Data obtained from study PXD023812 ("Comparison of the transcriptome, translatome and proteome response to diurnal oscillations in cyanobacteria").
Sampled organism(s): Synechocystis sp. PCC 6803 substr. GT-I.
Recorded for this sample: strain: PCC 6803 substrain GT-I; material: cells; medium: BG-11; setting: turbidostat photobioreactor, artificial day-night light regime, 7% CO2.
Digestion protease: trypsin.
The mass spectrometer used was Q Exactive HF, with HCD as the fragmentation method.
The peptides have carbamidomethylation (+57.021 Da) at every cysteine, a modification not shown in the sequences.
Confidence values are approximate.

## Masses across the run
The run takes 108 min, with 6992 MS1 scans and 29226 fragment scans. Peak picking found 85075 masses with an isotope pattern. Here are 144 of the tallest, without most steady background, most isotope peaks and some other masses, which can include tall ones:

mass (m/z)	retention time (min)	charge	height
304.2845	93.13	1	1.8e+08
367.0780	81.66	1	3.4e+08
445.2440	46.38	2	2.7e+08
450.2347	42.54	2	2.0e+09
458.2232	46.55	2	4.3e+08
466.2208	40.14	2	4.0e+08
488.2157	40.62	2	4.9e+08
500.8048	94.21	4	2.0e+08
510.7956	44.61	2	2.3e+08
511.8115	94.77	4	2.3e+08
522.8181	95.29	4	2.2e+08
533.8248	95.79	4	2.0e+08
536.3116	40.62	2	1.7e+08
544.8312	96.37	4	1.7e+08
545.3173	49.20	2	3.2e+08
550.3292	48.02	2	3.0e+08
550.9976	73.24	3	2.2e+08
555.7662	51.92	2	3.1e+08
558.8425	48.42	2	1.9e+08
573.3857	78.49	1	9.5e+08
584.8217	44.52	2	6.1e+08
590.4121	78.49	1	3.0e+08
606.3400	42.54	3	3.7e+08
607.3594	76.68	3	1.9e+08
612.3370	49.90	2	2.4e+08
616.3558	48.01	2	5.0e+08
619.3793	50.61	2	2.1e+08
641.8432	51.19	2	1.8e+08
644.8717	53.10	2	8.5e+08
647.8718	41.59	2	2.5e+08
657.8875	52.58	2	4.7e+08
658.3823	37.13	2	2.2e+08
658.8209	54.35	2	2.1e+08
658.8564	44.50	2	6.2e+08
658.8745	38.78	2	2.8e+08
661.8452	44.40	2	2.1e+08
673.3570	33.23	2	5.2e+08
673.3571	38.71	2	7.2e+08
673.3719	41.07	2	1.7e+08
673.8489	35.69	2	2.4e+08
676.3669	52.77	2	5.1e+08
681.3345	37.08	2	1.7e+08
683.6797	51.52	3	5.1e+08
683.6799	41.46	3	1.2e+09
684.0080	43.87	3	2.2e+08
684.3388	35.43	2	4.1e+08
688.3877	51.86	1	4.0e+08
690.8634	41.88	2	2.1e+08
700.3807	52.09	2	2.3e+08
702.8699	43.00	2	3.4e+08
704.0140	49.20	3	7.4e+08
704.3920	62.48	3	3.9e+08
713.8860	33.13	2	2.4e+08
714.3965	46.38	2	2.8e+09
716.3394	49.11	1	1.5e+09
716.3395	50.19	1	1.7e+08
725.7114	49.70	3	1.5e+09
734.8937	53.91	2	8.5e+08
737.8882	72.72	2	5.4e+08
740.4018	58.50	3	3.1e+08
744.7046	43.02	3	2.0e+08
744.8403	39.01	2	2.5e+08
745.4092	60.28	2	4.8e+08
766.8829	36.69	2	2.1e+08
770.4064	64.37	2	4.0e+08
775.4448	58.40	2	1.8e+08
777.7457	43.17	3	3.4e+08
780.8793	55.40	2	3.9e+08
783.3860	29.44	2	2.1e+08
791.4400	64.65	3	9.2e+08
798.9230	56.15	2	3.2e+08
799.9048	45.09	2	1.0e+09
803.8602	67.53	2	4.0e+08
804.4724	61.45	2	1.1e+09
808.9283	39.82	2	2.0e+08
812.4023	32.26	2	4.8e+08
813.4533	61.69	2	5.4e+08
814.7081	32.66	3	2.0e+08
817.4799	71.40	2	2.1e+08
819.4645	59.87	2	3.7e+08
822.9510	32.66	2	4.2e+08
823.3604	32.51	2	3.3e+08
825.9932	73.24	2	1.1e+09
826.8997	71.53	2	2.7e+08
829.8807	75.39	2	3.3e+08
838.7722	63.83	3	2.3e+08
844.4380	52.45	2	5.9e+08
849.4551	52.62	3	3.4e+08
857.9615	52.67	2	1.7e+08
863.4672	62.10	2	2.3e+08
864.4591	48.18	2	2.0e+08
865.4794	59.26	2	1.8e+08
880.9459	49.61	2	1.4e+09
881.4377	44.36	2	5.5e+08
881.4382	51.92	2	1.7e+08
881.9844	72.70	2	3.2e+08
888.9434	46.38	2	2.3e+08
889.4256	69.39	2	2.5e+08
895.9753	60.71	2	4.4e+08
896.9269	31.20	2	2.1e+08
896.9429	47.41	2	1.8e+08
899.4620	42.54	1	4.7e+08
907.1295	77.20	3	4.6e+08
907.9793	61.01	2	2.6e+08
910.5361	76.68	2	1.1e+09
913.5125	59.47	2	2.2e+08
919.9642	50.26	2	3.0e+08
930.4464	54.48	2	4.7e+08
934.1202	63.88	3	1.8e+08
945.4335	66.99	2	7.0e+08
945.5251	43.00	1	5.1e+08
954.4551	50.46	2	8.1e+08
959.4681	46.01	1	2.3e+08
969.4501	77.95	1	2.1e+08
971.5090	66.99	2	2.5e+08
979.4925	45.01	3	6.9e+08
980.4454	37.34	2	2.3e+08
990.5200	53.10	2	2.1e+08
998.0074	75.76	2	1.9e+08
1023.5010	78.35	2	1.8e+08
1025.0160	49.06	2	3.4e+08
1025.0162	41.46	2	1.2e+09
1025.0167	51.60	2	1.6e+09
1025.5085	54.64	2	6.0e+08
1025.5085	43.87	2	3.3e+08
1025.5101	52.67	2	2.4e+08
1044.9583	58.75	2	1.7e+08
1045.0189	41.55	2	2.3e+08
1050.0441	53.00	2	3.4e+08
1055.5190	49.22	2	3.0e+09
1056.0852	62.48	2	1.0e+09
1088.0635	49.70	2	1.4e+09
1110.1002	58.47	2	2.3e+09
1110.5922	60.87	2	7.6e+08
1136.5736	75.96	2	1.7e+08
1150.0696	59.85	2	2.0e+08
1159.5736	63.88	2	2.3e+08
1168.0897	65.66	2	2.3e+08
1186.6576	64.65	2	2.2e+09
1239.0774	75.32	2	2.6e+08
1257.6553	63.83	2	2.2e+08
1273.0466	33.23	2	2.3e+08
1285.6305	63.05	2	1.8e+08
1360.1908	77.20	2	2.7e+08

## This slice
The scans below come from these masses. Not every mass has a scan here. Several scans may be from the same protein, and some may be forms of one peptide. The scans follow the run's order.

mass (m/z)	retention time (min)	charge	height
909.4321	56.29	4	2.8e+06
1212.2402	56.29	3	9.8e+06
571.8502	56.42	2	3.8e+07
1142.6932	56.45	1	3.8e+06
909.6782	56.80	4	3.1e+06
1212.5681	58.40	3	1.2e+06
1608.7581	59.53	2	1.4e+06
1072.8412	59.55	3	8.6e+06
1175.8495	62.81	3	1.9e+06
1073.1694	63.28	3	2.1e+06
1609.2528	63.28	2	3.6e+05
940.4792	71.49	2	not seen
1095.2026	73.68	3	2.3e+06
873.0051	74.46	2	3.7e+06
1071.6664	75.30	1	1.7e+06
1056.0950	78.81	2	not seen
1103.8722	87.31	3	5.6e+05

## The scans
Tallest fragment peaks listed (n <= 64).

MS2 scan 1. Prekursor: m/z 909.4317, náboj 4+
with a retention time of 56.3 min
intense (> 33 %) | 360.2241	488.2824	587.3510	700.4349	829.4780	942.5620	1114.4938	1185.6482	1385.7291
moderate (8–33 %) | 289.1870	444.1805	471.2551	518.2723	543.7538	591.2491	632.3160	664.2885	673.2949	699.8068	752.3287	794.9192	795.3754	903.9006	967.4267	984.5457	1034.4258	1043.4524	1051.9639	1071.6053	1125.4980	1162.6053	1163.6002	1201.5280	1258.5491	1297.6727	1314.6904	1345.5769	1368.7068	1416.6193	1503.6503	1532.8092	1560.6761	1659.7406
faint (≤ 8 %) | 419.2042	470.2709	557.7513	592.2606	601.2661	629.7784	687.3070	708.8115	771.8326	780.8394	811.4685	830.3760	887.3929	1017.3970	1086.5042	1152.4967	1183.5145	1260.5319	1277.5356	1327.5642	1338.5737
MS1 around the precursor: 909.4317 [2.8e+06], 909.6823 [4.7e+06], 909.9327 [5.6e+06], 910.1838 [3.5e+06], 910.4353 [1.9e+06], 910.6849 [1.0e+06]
Rank 1: FDRVNYN(+0.98)GFSGSASGVNTNNFAENELELVQAAAK (prob. 95%)
From: Photosystem I reaction center subunit IV (psaE, P12975)
Matched peaks: 289.1870 y3; 360.2241 y4; 419.2042 b3; 444.1805 internal NTNN; 471.2551 y5-17; 488.2824 y5; 518.2723 b4; 557.7513 b9^2; 587.3510 y6; 592.2606 b10-18^2; 601.2661 b10^2; 629.7784 b11^2; 632.3160 b5; 664.2885 b12-18^2; 673.2949 b12^2; 699.8068 b13-18^2; 700.4349 y7; 708.8115 b13^2; 752.3287 b14^2; 771.8326 b15-18^2; 780.8394 b15^2; 795.3754 b6; 811.4685 y8-18; 829.4780 y8; 830.3760 b16^2; 887.3929 b17^2; 942.5620 y9; 967.4267 b8; 1043.4524 b20-17^2; 1051.9639 b20^2; 1071.6053 y10; 1086.5042 a9; 1114.4938 b9; 1125.4980 b21^2; 1152.4967 b22-17^2; 1183.5145 b10-18; 1185.6482 y11; 1201.5280 b10; 1258.5491 b11; 1297.6727 y12-17; 1314.6904 y12; 1327.5642 b12-18; 1338.5737 b25-17^2; 1345.5769 b12; 1368.7068 y13-17; 1385.7291 y13; 1416.6193 b13; 1503.6503 b14; 1532.8092 y14; 1560.6761 b15; 1659.7406 b16

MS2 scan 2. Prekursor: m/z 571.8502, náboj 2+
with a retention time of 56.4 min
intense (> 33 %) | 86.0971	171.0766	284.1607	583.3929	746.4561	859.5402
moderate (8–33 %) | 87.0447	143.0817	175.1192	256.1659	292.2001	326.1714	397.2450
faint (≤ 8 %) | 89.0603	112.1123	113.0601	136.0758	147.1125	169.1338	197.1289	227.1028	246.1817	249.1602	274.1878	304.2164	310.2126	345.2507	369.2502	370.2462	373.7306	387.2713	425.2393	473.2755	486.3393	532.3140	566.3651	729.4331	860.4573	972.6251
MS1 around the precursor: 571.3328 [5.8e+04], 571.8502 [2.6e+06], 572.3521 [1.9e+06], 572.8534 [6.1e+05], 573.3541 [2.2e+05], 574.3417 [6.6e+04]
Rank 1: (+26.02)-SGILYPVIVR (prob. 85%) or anything else (prob. 15%)
From: Photosystem I reaction center subunit IV (psaE, P12975)
Matched peaks: 86.0971 Imm-L/I; 136.0758 Imm-Y; 143.0817 a2; 169.1338 internal PV-28; 171.0766 b2; 175.1192 y1; 197.1289 internal PV; 256.1659 a3; 274.1878 y2; 284.1607 b3; 292.2001 y5^2; 310.2126 internal PVI; 369.2502 a4; 370.2462 y3-17; 373.7306 y6^2; 387.2713 y3; 397.2450 b4; 473.2755 internal LYPV; 486.3393 y4; 566.3651 y5-17; 583.3929 y5; 729.4331 y6-17; 746.4561 y6; 859.5402 y7; 972.6251 y8

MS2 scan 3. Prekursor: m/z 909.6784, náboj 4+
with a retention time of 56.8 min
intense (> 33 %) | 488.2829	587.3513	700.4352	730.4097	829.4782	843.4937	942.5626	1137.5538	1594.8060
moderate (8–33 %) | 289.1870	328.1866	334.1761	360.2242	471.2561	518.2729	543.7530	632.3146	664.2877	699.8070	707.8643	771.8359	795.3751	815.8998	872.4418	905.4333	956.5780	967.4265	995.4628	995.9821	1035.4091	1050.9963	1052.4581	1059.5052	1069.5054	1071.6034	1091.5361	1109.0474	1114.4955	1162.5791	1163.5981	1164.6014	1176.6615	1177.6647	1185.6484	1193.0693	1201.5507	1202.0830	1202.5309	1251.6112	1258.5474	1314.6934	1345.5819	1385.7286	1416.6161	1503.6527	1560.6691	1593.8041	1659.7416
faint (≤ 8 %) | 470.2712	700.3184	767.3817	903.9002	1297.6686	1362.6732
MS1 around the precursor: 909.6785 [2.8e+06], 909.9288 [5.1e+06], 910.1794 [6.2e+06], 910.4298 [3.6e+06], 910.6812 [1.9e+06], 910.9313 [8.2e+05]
Rank 1: FDRVNYN(+0.98)GFSGSASGVNTN(+0.98)NFAENELELVQAAAK (prob. 35%) or FDRVNYN(+0.98)GFSGSASGVNTNN(+0.98)FAENELELVQAAAK (prob. 30%) or FDRVNYN(+0.98)GFSGSASGVN(+0.98)TNNFAENELELVQAAAK (prob. 30%)
Too few site-determining ions to place the modification firmly.
From: Photosystem I reaction center subunit IV (psaE, P12975)
Matched peaks (top candidate): 289.1870 y3; 360.2242 y4; 471.2561 y5-17; 488.2829 y5; 518.2729 b4; 587.3513 y6; 632.3146 b5; 664.2877 b12-18^2; 699.8070 b13-18^2; 700.4352 y7; 767.3817 a6; 771.8359 b15-18^2; 795.3751 b6; 829.4782 y8; 942.5626 y9; 967.4265 b8; 1052.4581 b20^2; 1071.6034 y10; 1114.4955 b9; 1137.5538 y22-17^2; 1185.6484 y11; 1258.5474 b11; 1297.6686 y12-17; 1314.6934 y12; 1345.5819 b12; 1385.7286 y13; 1416.6161 b13; 1503.6527 b14; 1560.6691 b15; 1659.7416 b16

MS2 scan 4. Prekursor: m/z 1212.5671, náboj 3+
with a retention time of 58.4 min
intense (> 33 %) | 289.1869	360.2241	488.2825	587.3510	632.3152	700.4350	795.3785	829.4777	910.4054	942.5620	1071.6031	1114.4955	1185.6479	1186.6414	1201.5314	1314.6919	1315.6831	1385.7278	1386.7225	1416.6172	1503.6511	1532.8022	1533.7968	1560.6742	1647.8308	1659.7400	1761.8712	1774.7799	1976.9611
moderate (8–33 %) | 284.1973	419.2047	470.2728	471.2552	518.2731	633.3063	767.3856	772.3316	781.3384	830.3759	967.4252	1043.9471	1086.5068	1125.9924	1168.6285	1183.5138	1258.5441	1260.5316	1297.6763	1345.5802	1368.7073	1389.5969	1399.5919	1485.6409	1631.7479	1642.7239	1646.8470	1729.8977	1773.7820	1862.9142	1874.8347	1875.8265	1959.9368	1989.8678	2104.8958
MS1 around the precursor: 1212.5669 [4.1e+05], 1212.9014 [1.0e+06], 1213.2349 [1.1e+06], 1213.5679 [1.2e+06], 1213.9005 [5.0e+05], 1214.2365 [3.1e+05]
Compared with scan 1, this peptide measures about 0.98 Da heavier. The peaks in common include that scan's y7, y8, y9, y10, y11, y12, y13 and y14. Moved by the same mass, divided by the ion's charge: scan 1's b21^2 to 1125.9924.
Rank 1: FDRVNYN(+0.98)GFSGSASGVNTN(+0.98)NFAENELELVQAAAK (prob. 80%) or FDRVNYN(+0.98)GFSGSASGVNTNN(+0.98)FAENELELVQAAAK (prob. 15%)
Too few site-determining ions to place the modification firmly.
From: Photosystem I reaction center subunit IV (psaE, P12975)
Matched peaks (top candidate): 289.1869 y3; 360.2241 y4; 419.2047 b3; 471.2552 y5-17; 488.2825 y5; 518.2731 b4; 587.3510 y6; 632.3152 b5; 700.4350 y7; 767.3856 a6; 772.3316 b15-17^2; 795.3785 b6; 829.4777 y8; 830.3759 b16^2; 910.4054 b7; 942.5620 y9; 967.4252 b8; 1043.9471 b20-17^2; 1071.6031 y10; 1086.5068 a9; 1114.4955 b9; 1125.9924 b21^2; 1168.6285 y11-17; 1183.5138 b10-18; 1185.6479 y11; 1186.6414 y11 M+1; 1201.5314 b10; 1258.5441 b11; 1314.6919 y12; 1345.5802 b12; 1368.7073 y13-17; 1385.7278 y13; 1386.7225 y13 M+1; 1399.5919 b13-17; 1416.6172 b13; 1485.6409 b14-18; 1503.6511 b14; 1532.8022 y14; 1533.7968 y14 M+1; 1560.6742 b15; 1631.7479 a16; 1642.7239 b16-17; 1646.8470 y15; 1659.7400 b16; 1761.8712 y16; 1773.7820 b17; 1774.7799 b17 M+1; 1862.9142 y17; 1874.8347 b18; 1875.8265 b18 M+1; 1959.9368 y18-17; 1976.9611 y18; 1989.8678 b19

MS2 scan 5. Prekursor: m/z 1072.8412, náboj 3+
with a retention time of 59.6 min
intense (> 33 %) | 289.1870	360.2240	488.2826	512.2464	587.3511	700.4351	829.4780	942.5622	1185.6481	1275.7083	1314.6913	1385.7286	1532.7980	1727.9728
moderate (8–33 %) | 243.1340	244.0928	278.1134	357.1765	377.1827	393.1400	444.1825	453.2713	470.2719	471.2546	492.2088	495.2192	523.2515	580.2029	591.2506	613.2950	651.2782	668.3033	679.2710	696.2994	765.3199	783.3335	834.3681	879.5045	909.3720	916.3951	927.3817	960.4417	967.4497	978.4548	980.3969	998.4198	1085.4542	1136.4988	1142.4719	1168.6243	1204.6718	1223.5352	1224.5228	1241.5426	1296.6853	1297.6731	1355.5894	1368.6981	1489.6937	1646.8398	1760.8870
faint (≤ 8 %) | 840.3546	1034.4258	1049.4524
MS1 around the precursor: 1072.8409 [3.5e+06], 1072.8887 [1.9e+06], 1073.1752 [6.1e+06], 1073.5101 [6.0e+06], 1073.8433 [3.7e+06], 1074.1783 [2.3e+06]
Relative to scan 1, the neutral mass is about 418.20 Da lighter. Recurring here: that scan's y6, y7, y8, y9, y11, y12, y13 and y14. Moved by the same mass: scan 1's b6 to 377.1827 (b3 here), b9 to 696.2994 (b6 here), b10 to 783.3335 (b7 here), b11 to 840.3546 (b8 here), b12 to 927.3817 (b9 here).
Rank 1: VNYN(+0.98)GFSGSASGVNTNNFAENELELVQAAAK (prob. 98%)
From: Photosystem I reaction center subunit IV (psaE, P12975)
Matched peaks: 243.1340 internal EL; 244.0928 internal EN; 278.1134 internal NY; 289.1870 y3; 357.1765 internal NEL; 360.2240 y4; 377.1827 b3; 393.1400 internal NYN(+0.98); 444.1825 internal NTNN; 471.2546 y5-17; 488.2826 y5; 492.2088 b4; 587.3511 y6; 668.3033 a6; 679.2710 b6-17; 696.2994 b6; 700.4351 y7; 765.3199 b7-18; 783.3335 b7; 829.4780 y8; 840.3546 b8; 909.3720 b9-18; 927.3817 b9; 942.5622 y9; 998.4198 b10; 1085.4542 b11; 1142.4719 b12; 1168.6243 y11-17; 1185.6481 y11; 1223.5352 b13-18; 1224.5228 b13-17; 1241.5426 b13; 1296.6853 y12-18; 1297.6731 y12-17; 1314.6913 y12; 1355.5894 b14; 1368.6981 y13-17; 1385.7286 y13; 1532.7980 y14; 1646.8398 y15; 1760.8870 y16

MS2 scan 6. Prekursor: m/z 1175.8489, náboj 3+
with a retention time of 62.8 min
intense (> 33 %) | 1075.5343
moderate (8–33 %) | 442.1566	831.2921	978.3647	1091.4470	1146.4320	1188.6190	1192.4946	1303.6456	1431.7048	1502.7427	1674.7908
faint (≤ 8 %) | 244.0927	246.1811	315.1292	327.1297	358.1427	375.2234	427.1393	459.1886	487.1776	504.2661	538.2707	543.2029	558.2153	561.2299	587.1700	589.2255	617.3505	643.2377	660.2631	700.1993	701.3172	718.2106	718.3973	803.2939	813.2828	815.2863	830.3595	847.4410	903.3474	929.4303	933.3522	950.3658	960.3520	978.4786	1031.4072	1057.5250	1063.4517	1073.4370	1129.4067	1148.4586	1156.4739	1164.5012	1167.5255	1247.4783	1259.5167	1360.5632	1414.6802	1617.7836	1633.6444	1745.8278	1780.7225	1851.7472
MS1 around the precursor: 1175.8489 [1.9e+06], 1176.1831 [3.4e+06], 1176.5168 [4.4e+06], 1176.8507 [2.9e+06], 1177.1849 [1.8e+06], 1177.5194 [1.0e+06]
Rank 1: ECHCMLFLTPDNDFAGDAQDIPMETLEEVK (prob. 99%)
From: Ferredoxin-thioredoxin reductase, catalytic chain (ftrC, Q55389)
Matched peaks: 244.0927 internal QD; 246.1811 y2; 315.1292 internal DAQ; 327.1297 internal PDN; 358.1427 internal PME; 375.2234 y3; 427.1393 b3; 442.1566 internal PDND; 459.1886 internal PMET; 504.2661 y4; 538.2707 y9^2; 587.1700 b4; 589.2255 internal PDNDF; 617.3505 y5; 660.2631 internal PDNDFA; 700.1993 b5-18; 701.3172 internal PMETLE; 718.2106 b5; 718.3973 y6; 813.2828 b6-18; 831.2921 b6; 847.4410 y7; 950.3658 a7; 960.3520 b7-18; 978.3647 b7; 978.4786 y8; 1057.5250 y9-18; 1063.4517 a8; 1073.4370 b8-18; 1075.5343 y9; 1091.4470 b8; 1164.5012 a9; 1167.5255 y21^2; 1188.6190 y10; 1192.4946 b9; 1303.6456 y11; 1414.6802 y12-17; 1431.7048 y12; 1502.7427 y13; 1633.6444 b13; 1674.7908 y15; 1745.8278 y16; 1780.7225 b14; 1851.7472 b15

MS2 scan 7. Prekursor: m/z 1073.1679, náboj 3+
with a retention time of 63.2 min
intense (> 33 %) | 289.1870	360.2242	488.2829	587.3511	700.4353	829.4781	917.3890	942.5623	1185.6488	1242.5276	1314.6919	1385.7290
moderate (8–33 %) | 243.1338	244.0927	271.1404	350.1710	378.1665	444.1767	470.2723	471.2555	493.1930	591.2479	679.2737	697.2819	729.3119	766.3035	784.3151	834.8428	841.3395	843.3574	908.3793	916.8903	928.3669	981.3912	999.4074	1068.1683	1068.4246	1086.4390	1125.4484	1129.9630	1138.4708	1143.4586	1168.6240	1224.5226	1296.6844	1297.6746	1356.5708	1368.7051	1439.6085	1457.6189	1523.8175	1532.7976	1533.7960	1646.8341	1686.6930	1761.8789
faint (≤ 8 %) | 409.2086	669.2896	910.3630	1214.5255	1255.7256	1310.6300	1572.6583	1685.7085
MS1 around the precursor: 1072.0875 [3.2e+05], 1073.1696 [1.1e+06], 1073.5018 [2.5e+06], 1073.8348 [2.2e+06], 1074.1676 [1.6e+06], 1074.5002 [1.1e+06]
Against scan 5, the neutral mass is about 0.98 Da heavier. Shared peaks include that scan's y7, y8, y9, y11, y12, y13, y14 and y15. Shifted by that mass: that scan's b3 to 378.1665, b4 to 493.1930, b6 to 697.2819, b7 to 784.3151, b8 to 841.3395.
Rank 1: VN(+0.98)YN(+0.98)GFSGSASGVNTNNFAENELELVQAAAK (prob. 95%)
From: Photosystem I reaction center subunit IV (psaE, P12975)
Matched peaks: 243.1338 internal EL; 244.0927 internal EN; 271.1404 internal GVN; 289.1870 y3; 350.1710 a3; 360.2242 y4; 378.1665 b3; 471.2555 y5-17; 488.2829 y5; 493.1930 b4; 587.3511 y6; 669.2896 a6; 679.2737 b6-18; 697.2819 b6; 700.4353 y7; 766.3035 b7-18; 784.3151 b7; 829.4781 y8; 841.3395 b8; 910.3630 b9-18; 928.3669 b9; 942.5623 y9; 981.3912 b10-18; 999.4074 b10; 1068.4246 b11-18; 1086.4390 b11; 1125.4484 b12-18; 1143.4586 b12; 1168.6240 y11-17; 1185.6488 y11; 1214.5255 a13; 1224.5226 b13-18; 1242.5276 b13; 1296.6844 y12-18; 1297.6746 y12-17; 1314.6919 y12; 1356.5708 b14; 1368.7051 y13-17; 1385.7290 y13; 1439.6085 b15-18; 1457.6189 b15; 1532.7976 y14; 1533.7960 y14 M+1; 1646.8341 y15; 1685.7085 b17

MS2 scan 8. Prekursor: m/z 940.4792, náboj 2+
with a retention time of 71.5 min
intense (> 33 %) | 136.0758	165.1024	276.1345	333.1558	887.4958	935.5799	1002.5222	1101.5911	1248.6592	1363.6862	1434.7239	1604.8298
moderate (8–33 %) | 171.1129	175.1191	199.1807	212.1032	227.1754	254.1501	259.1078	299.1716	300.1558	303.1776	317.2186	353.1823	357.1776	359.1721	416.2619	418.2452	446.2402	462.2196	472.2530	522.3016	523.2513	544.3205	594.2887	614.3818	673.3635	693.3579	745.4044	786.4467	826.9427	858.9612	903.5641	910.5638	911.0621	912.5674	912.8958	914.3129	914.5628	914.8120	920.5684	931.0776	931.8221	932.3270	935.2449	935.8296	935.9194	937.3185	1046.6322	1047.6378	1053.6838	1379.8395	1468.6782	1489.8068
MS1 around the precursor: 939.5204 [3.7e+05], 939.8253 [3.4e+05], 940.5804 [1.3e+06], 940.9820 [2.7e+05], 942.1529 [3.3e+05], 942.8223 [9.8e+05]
Rank 1: FQGIADFVDTLEQLQR (prob. 99%)
From: Transcriptional repressor NrdR (nrdR, Q55622)
Matched peaks: 171.1129 internal GI; 175.1191 y1; 259.1078 b2-17; 276.1345 b2; 299.1716 internal QGI; 300.1558 internal IAD; 303.1776 y2; 333.1558 b3; 357.1776 internal GIAD; 416.2619 y3; 418.2452 a4; 446.2402 b4; 544.3205 y4; 673.3635 y5; 786.4467 y6; 887.4958 y7; 1002.5222 y8; 1101.5911 y9; 1248.6592 y10; 1363.6862 y11; 1434.7239 y12; 1604.8298 y14

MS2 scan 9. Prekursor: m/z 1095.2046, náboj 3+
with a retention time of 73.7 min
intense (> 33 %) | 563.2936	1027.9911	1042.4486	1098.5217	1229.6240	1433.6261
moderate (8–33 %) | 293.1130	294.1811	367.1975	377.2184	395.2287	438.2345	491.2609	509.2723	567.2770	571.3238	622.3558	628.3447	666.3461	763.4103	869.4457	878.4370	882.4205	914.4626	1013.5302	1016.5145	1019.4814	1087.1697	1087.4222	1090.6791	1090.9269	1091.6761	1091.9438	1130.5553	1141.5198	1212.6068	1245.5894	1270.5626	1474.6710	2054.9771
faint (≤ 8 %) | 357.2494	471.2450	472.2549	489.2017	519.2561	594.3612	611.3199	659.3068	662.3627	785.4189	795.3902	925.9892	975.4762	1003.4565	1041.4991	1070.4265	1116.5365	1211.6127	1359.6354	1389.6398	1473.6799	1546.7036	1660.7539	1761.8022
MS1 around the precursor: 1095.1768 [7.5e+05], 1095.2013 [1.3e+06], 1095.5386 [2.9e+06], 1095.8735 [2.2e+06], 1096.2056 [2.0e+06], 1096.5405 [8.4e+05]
Rank 1: ILDEMGPLFNVPPVTNIYEVCSEVEAYGK (prob. 99%)
From: Slr1437 protein (slr1437, P73503)
Matched peaks: 293.1130 internal YE; 294.1811 internal VPP; 367.1975 y3; 395.2287 internal PPVT; 438.2345 y4; 471.2450 b4; 472.2549 internal PLFN; 489.2017 internal LDEM; 509.2723 internal PPVTN; 567.2770 y5; 571.3238 internal PLFNV; 622.3558 internal PPVTNI; 659.3068 b6; 666.3461 y6; 795.3902 y7; 869.4457 b8; 882.4205 y8; 1016.5145 b9; 1019.4814 y18-17^2; 1027.9911 y18^2; 1042.4486 y9; 1130.5553 b10; 1141.5198 y10; 1211.6127 b11-18; 1212.6068 b11-17; 1229.6240 b11; 1270.5626 y11; 1433.6261 y12; 1546.7036 y13; 1660.7539 y14; 1761.8022 y15; 2054.9771 y18
Probable second peptide in the scan: GYQGLIDDLLNSDEYLNNFGYDTVPYQR (3+), giving 519.2561 b5; 563.2936 y4; 662.3627 y5; 763.4103 y6; 878.4370 y7; 975.4762 b9; 1041.4991 y8; 1098.5217 y9; 1245.5894 y10; 1359.6354 y11; 1473.6799 y12

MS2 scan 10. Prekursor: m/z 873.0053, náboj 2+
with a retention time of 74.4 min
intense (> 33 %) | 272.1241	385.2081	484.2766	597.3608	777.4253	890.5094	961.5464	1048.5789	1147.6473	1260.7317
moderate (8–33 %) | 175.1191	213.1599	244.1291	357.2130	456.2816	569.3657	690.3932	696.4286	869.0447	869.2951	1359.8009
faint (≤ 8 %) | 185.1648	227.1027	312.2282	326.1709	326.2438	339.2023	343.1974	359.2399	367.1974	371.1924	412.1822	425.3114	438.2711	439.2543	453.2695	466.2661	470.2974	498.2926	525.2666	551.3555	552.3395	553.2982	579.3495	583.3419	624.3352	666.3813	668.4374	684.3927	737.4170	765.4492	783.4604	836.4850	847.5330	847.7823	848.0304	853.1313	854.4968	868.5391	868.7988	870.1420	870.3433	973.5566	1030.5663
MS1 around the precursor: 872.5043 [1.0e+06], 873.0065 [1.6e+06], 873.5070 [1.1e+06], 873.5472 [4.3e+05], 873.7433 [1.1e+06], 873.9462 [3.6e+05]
Rank 1: N(+0.98)GVIVLVSAISPYAAIR at M+1 (prob. 90%)
From: Probable adenylyl-sulfate kinase (cysC, P72940)
Matched peaks: 175.1191 y1; 185.1648 internal VI-28; 213.1599 internal VI; 244.1291 a3; 272.1241 b3; 312.2282 internal VIV; 326.2438 internal IVL; 357.2130 a4; 359.2399 y3; 367.1974 b4-18; 385.2081 b4; 425.3114 internal VIVL; 456.2816 a5; 466.2661 b5-18; 484.2766 b5; 569.3657 a6; 579.3495 b6-18; 597.3608 b6; 668.4374 a7; 690.3932 y6; 696.4286 b7; 765.4492 b8-18; 777.4253 y7; 783.4604 b8; 836.4850 b9-18; 854.4968 b9; 890.5094 y8; 961.5464 y9; 1030.5663 y10-18; 1048.5789 y10; 1147.6473 y11; 1260.7317 y12; 1359.8009 y13

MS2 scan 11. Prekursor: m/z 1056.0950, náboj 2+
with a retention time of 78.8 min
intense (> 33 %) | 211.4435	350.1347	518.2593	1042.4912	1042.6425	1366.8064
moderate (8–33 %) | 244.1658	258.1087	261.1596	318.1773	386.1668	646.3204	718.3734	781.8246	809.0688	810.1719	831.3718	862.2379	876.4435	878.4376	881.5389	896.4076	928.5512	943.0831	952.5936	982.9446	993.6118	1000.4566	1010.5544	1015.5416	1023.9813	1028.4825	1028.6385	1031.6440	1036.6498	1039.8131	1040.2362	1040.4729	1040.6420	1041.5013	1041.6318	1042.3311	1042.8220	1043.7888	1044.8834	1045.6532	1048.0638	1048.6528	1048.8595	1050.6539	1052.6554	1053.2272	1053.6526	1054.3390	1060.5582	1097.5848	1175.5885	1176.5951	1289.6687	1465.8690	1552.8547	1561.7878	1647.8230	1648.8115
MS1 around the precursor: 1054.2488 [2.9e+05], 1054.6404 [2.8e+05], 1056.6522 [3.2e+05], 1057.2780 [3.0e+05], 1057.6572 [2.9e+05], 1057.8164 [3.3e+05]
Rank 1: IFQEQVPDLIVLDLMLPK (prob. 90%)
From: OmpR subfamily (sll0649, P72948)
Matched peaks: 244.1658 y2; 261.1596 b2; 518.2593 b4; 646.3204 b5; 928.5512 y8; 1041.6318 y9; 1366.8064 y12; 1465.8690 y13

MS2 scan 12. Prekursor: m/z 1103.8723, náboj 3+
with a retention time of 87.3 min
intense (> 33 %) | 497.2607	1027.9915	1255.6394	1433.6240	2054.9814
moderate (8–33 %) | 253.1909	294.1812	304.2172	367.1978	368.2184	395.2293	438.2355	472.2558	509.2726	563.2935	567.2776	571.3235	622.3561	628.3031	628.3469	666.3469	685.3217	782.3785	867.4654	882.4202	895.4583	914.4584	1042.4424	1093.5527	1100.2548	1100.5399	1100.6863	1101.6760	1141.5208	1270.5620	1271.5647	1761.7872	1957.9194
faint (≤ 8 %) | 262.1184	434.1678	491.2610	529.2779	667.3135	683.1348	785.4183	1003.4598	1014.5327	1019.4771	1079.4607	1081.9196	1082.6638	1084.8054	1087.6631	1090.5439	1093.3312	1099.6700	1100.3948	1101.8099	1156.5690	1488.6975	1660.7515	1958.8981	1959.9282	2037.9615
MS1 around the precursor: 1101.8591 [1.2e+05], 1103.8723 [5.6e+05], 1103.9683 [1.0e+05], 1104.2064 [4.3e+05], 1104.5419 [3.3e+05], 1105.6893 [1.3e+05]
Compared with scan 9, this peptide measures about 26.00 Da heavier. Recurring here: that scan's y9, y10, y11, y12, y14, y15, y18 and y18^2. Moved by the same mass: that scan's b4 to 497.2607, b6 to 685.3217, b8 to 895.4583, b10 to 1156.5690, b11 to 1255.6394.
Rank 1: (+26.02)-ILDEMGPLFNVPPVTNIYEVCSEVEAYGK (prob. 90%)
From: Slr1437 protein (slr1437, P73503)
Matched peaks: 253.1909 b2; 262.1184 internal FN; 294.1812 internal VPP; 367.1978 y3; 368.2184 b3; 395.2293 internal PPVT; 438.2355 y4; 472.2558 internal PLFN; 497.2607 b4; 509.2726 internal PPVTN; 567.2776 y5; 571.3235 internal PLFNV; 622.3561 internal PPVTNI; 628.3031 b5; 666.3469 y6; 667.3135 b6-18; 685.3217 b6; 782.3785 b7; 867.4654 a8; 882.4202 y8; 895.4583 b8; 1019.4771 y18-17^2; 1027.9915 y18^2; 1042.4424 y9; 1141.5208 y10; 1156.5690 b10; 1255.6394 b11; 1270.5620 y11; 1271.5647 y11 M+1; 1433.6240 y12; 1660.7515 y14; 1761.7872 y15; 1957.9194 y17; 2037.9615 y18-17; 2054.9814 y18

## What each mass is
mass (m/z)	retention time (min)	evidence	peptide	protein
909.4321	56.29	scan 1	FDRVNYN(+0.98)GFSGSASGVNTNNFAENELELVQAAAK	psaE
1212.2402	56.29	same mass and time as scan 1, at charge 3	FDRVNYN(+0.98)GFSGSASGVNTNNFAENELELVQAAAK	psaE
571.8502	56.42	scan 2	(+26.02)-SGILYPVIVR	psaE
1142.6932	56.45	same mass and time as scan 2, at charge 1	(+26.02)-SGILYPVIVR	psaE
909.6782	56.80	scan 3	FDRVNYN(+0.98)GFSGSASGVNTN(+0.98)NFAENELELVQAAAK (site uncertain)	psaE
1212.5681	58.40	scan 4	FDRVNYN(+0.98)GFSGSASGVNTN(+0.98)NFAENELELVQAAAK (site uncertain)	psaE
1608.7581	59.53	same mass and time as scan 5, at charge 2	VNYN(+0.98)GFSGSASGVNTNNFAENELELVQAAAK	psaE
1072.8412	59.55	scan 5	VNYN(+0.98)GFSGSASGVNTNNFAENELELVQAAAK	psaE
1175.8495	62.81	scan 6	ECHCMLFLTPDNDFAGDAQDIPMETLEEVK	ftrC
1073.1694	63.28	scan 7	VN(+0.98)YN(+0.98)GFSGSASGVNTNNFAENELELVQAAAK	psaE
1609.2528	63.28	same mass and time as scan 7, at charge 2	VN(+0.98)YN(+0.98)GFSGSASGVNTNNFAENELELVQAAAK	psaE
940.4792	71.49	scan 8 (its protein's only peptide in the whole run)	FQGIADFVDTLEQLQR	nrdR (rests on one peptide)
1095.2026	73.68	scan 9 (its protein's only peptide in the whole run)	ILDEMGPLFNVPPVTNIYEVCSEVEAYGK	Slr1437 protein (P73503) (rests on one peptide)
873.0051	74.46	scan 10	N(+0.98)GVIVLVSAISPYAAIR at M+1	cysC
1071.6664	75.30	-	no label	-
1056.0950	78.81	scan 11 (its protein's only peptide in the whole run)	IFQEQVPDLIVLDLMLPK	OmpR subfamily (P72948) (rests on one peptide)
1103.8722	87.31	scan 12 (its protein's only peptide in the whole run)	(+26.02)-ILDEMGPLFNVPPVTNIYEVCSEVEAYGK	Slr1437 protein (P73503) (rests on one peptide)

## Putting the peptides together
- Scans 1, 2, 3, 4, 5 and 7: 3 peptides of Photosystem I reaction center subunit IV (psaE, P12975). These scans cover residues 31-74 of its 74 residues.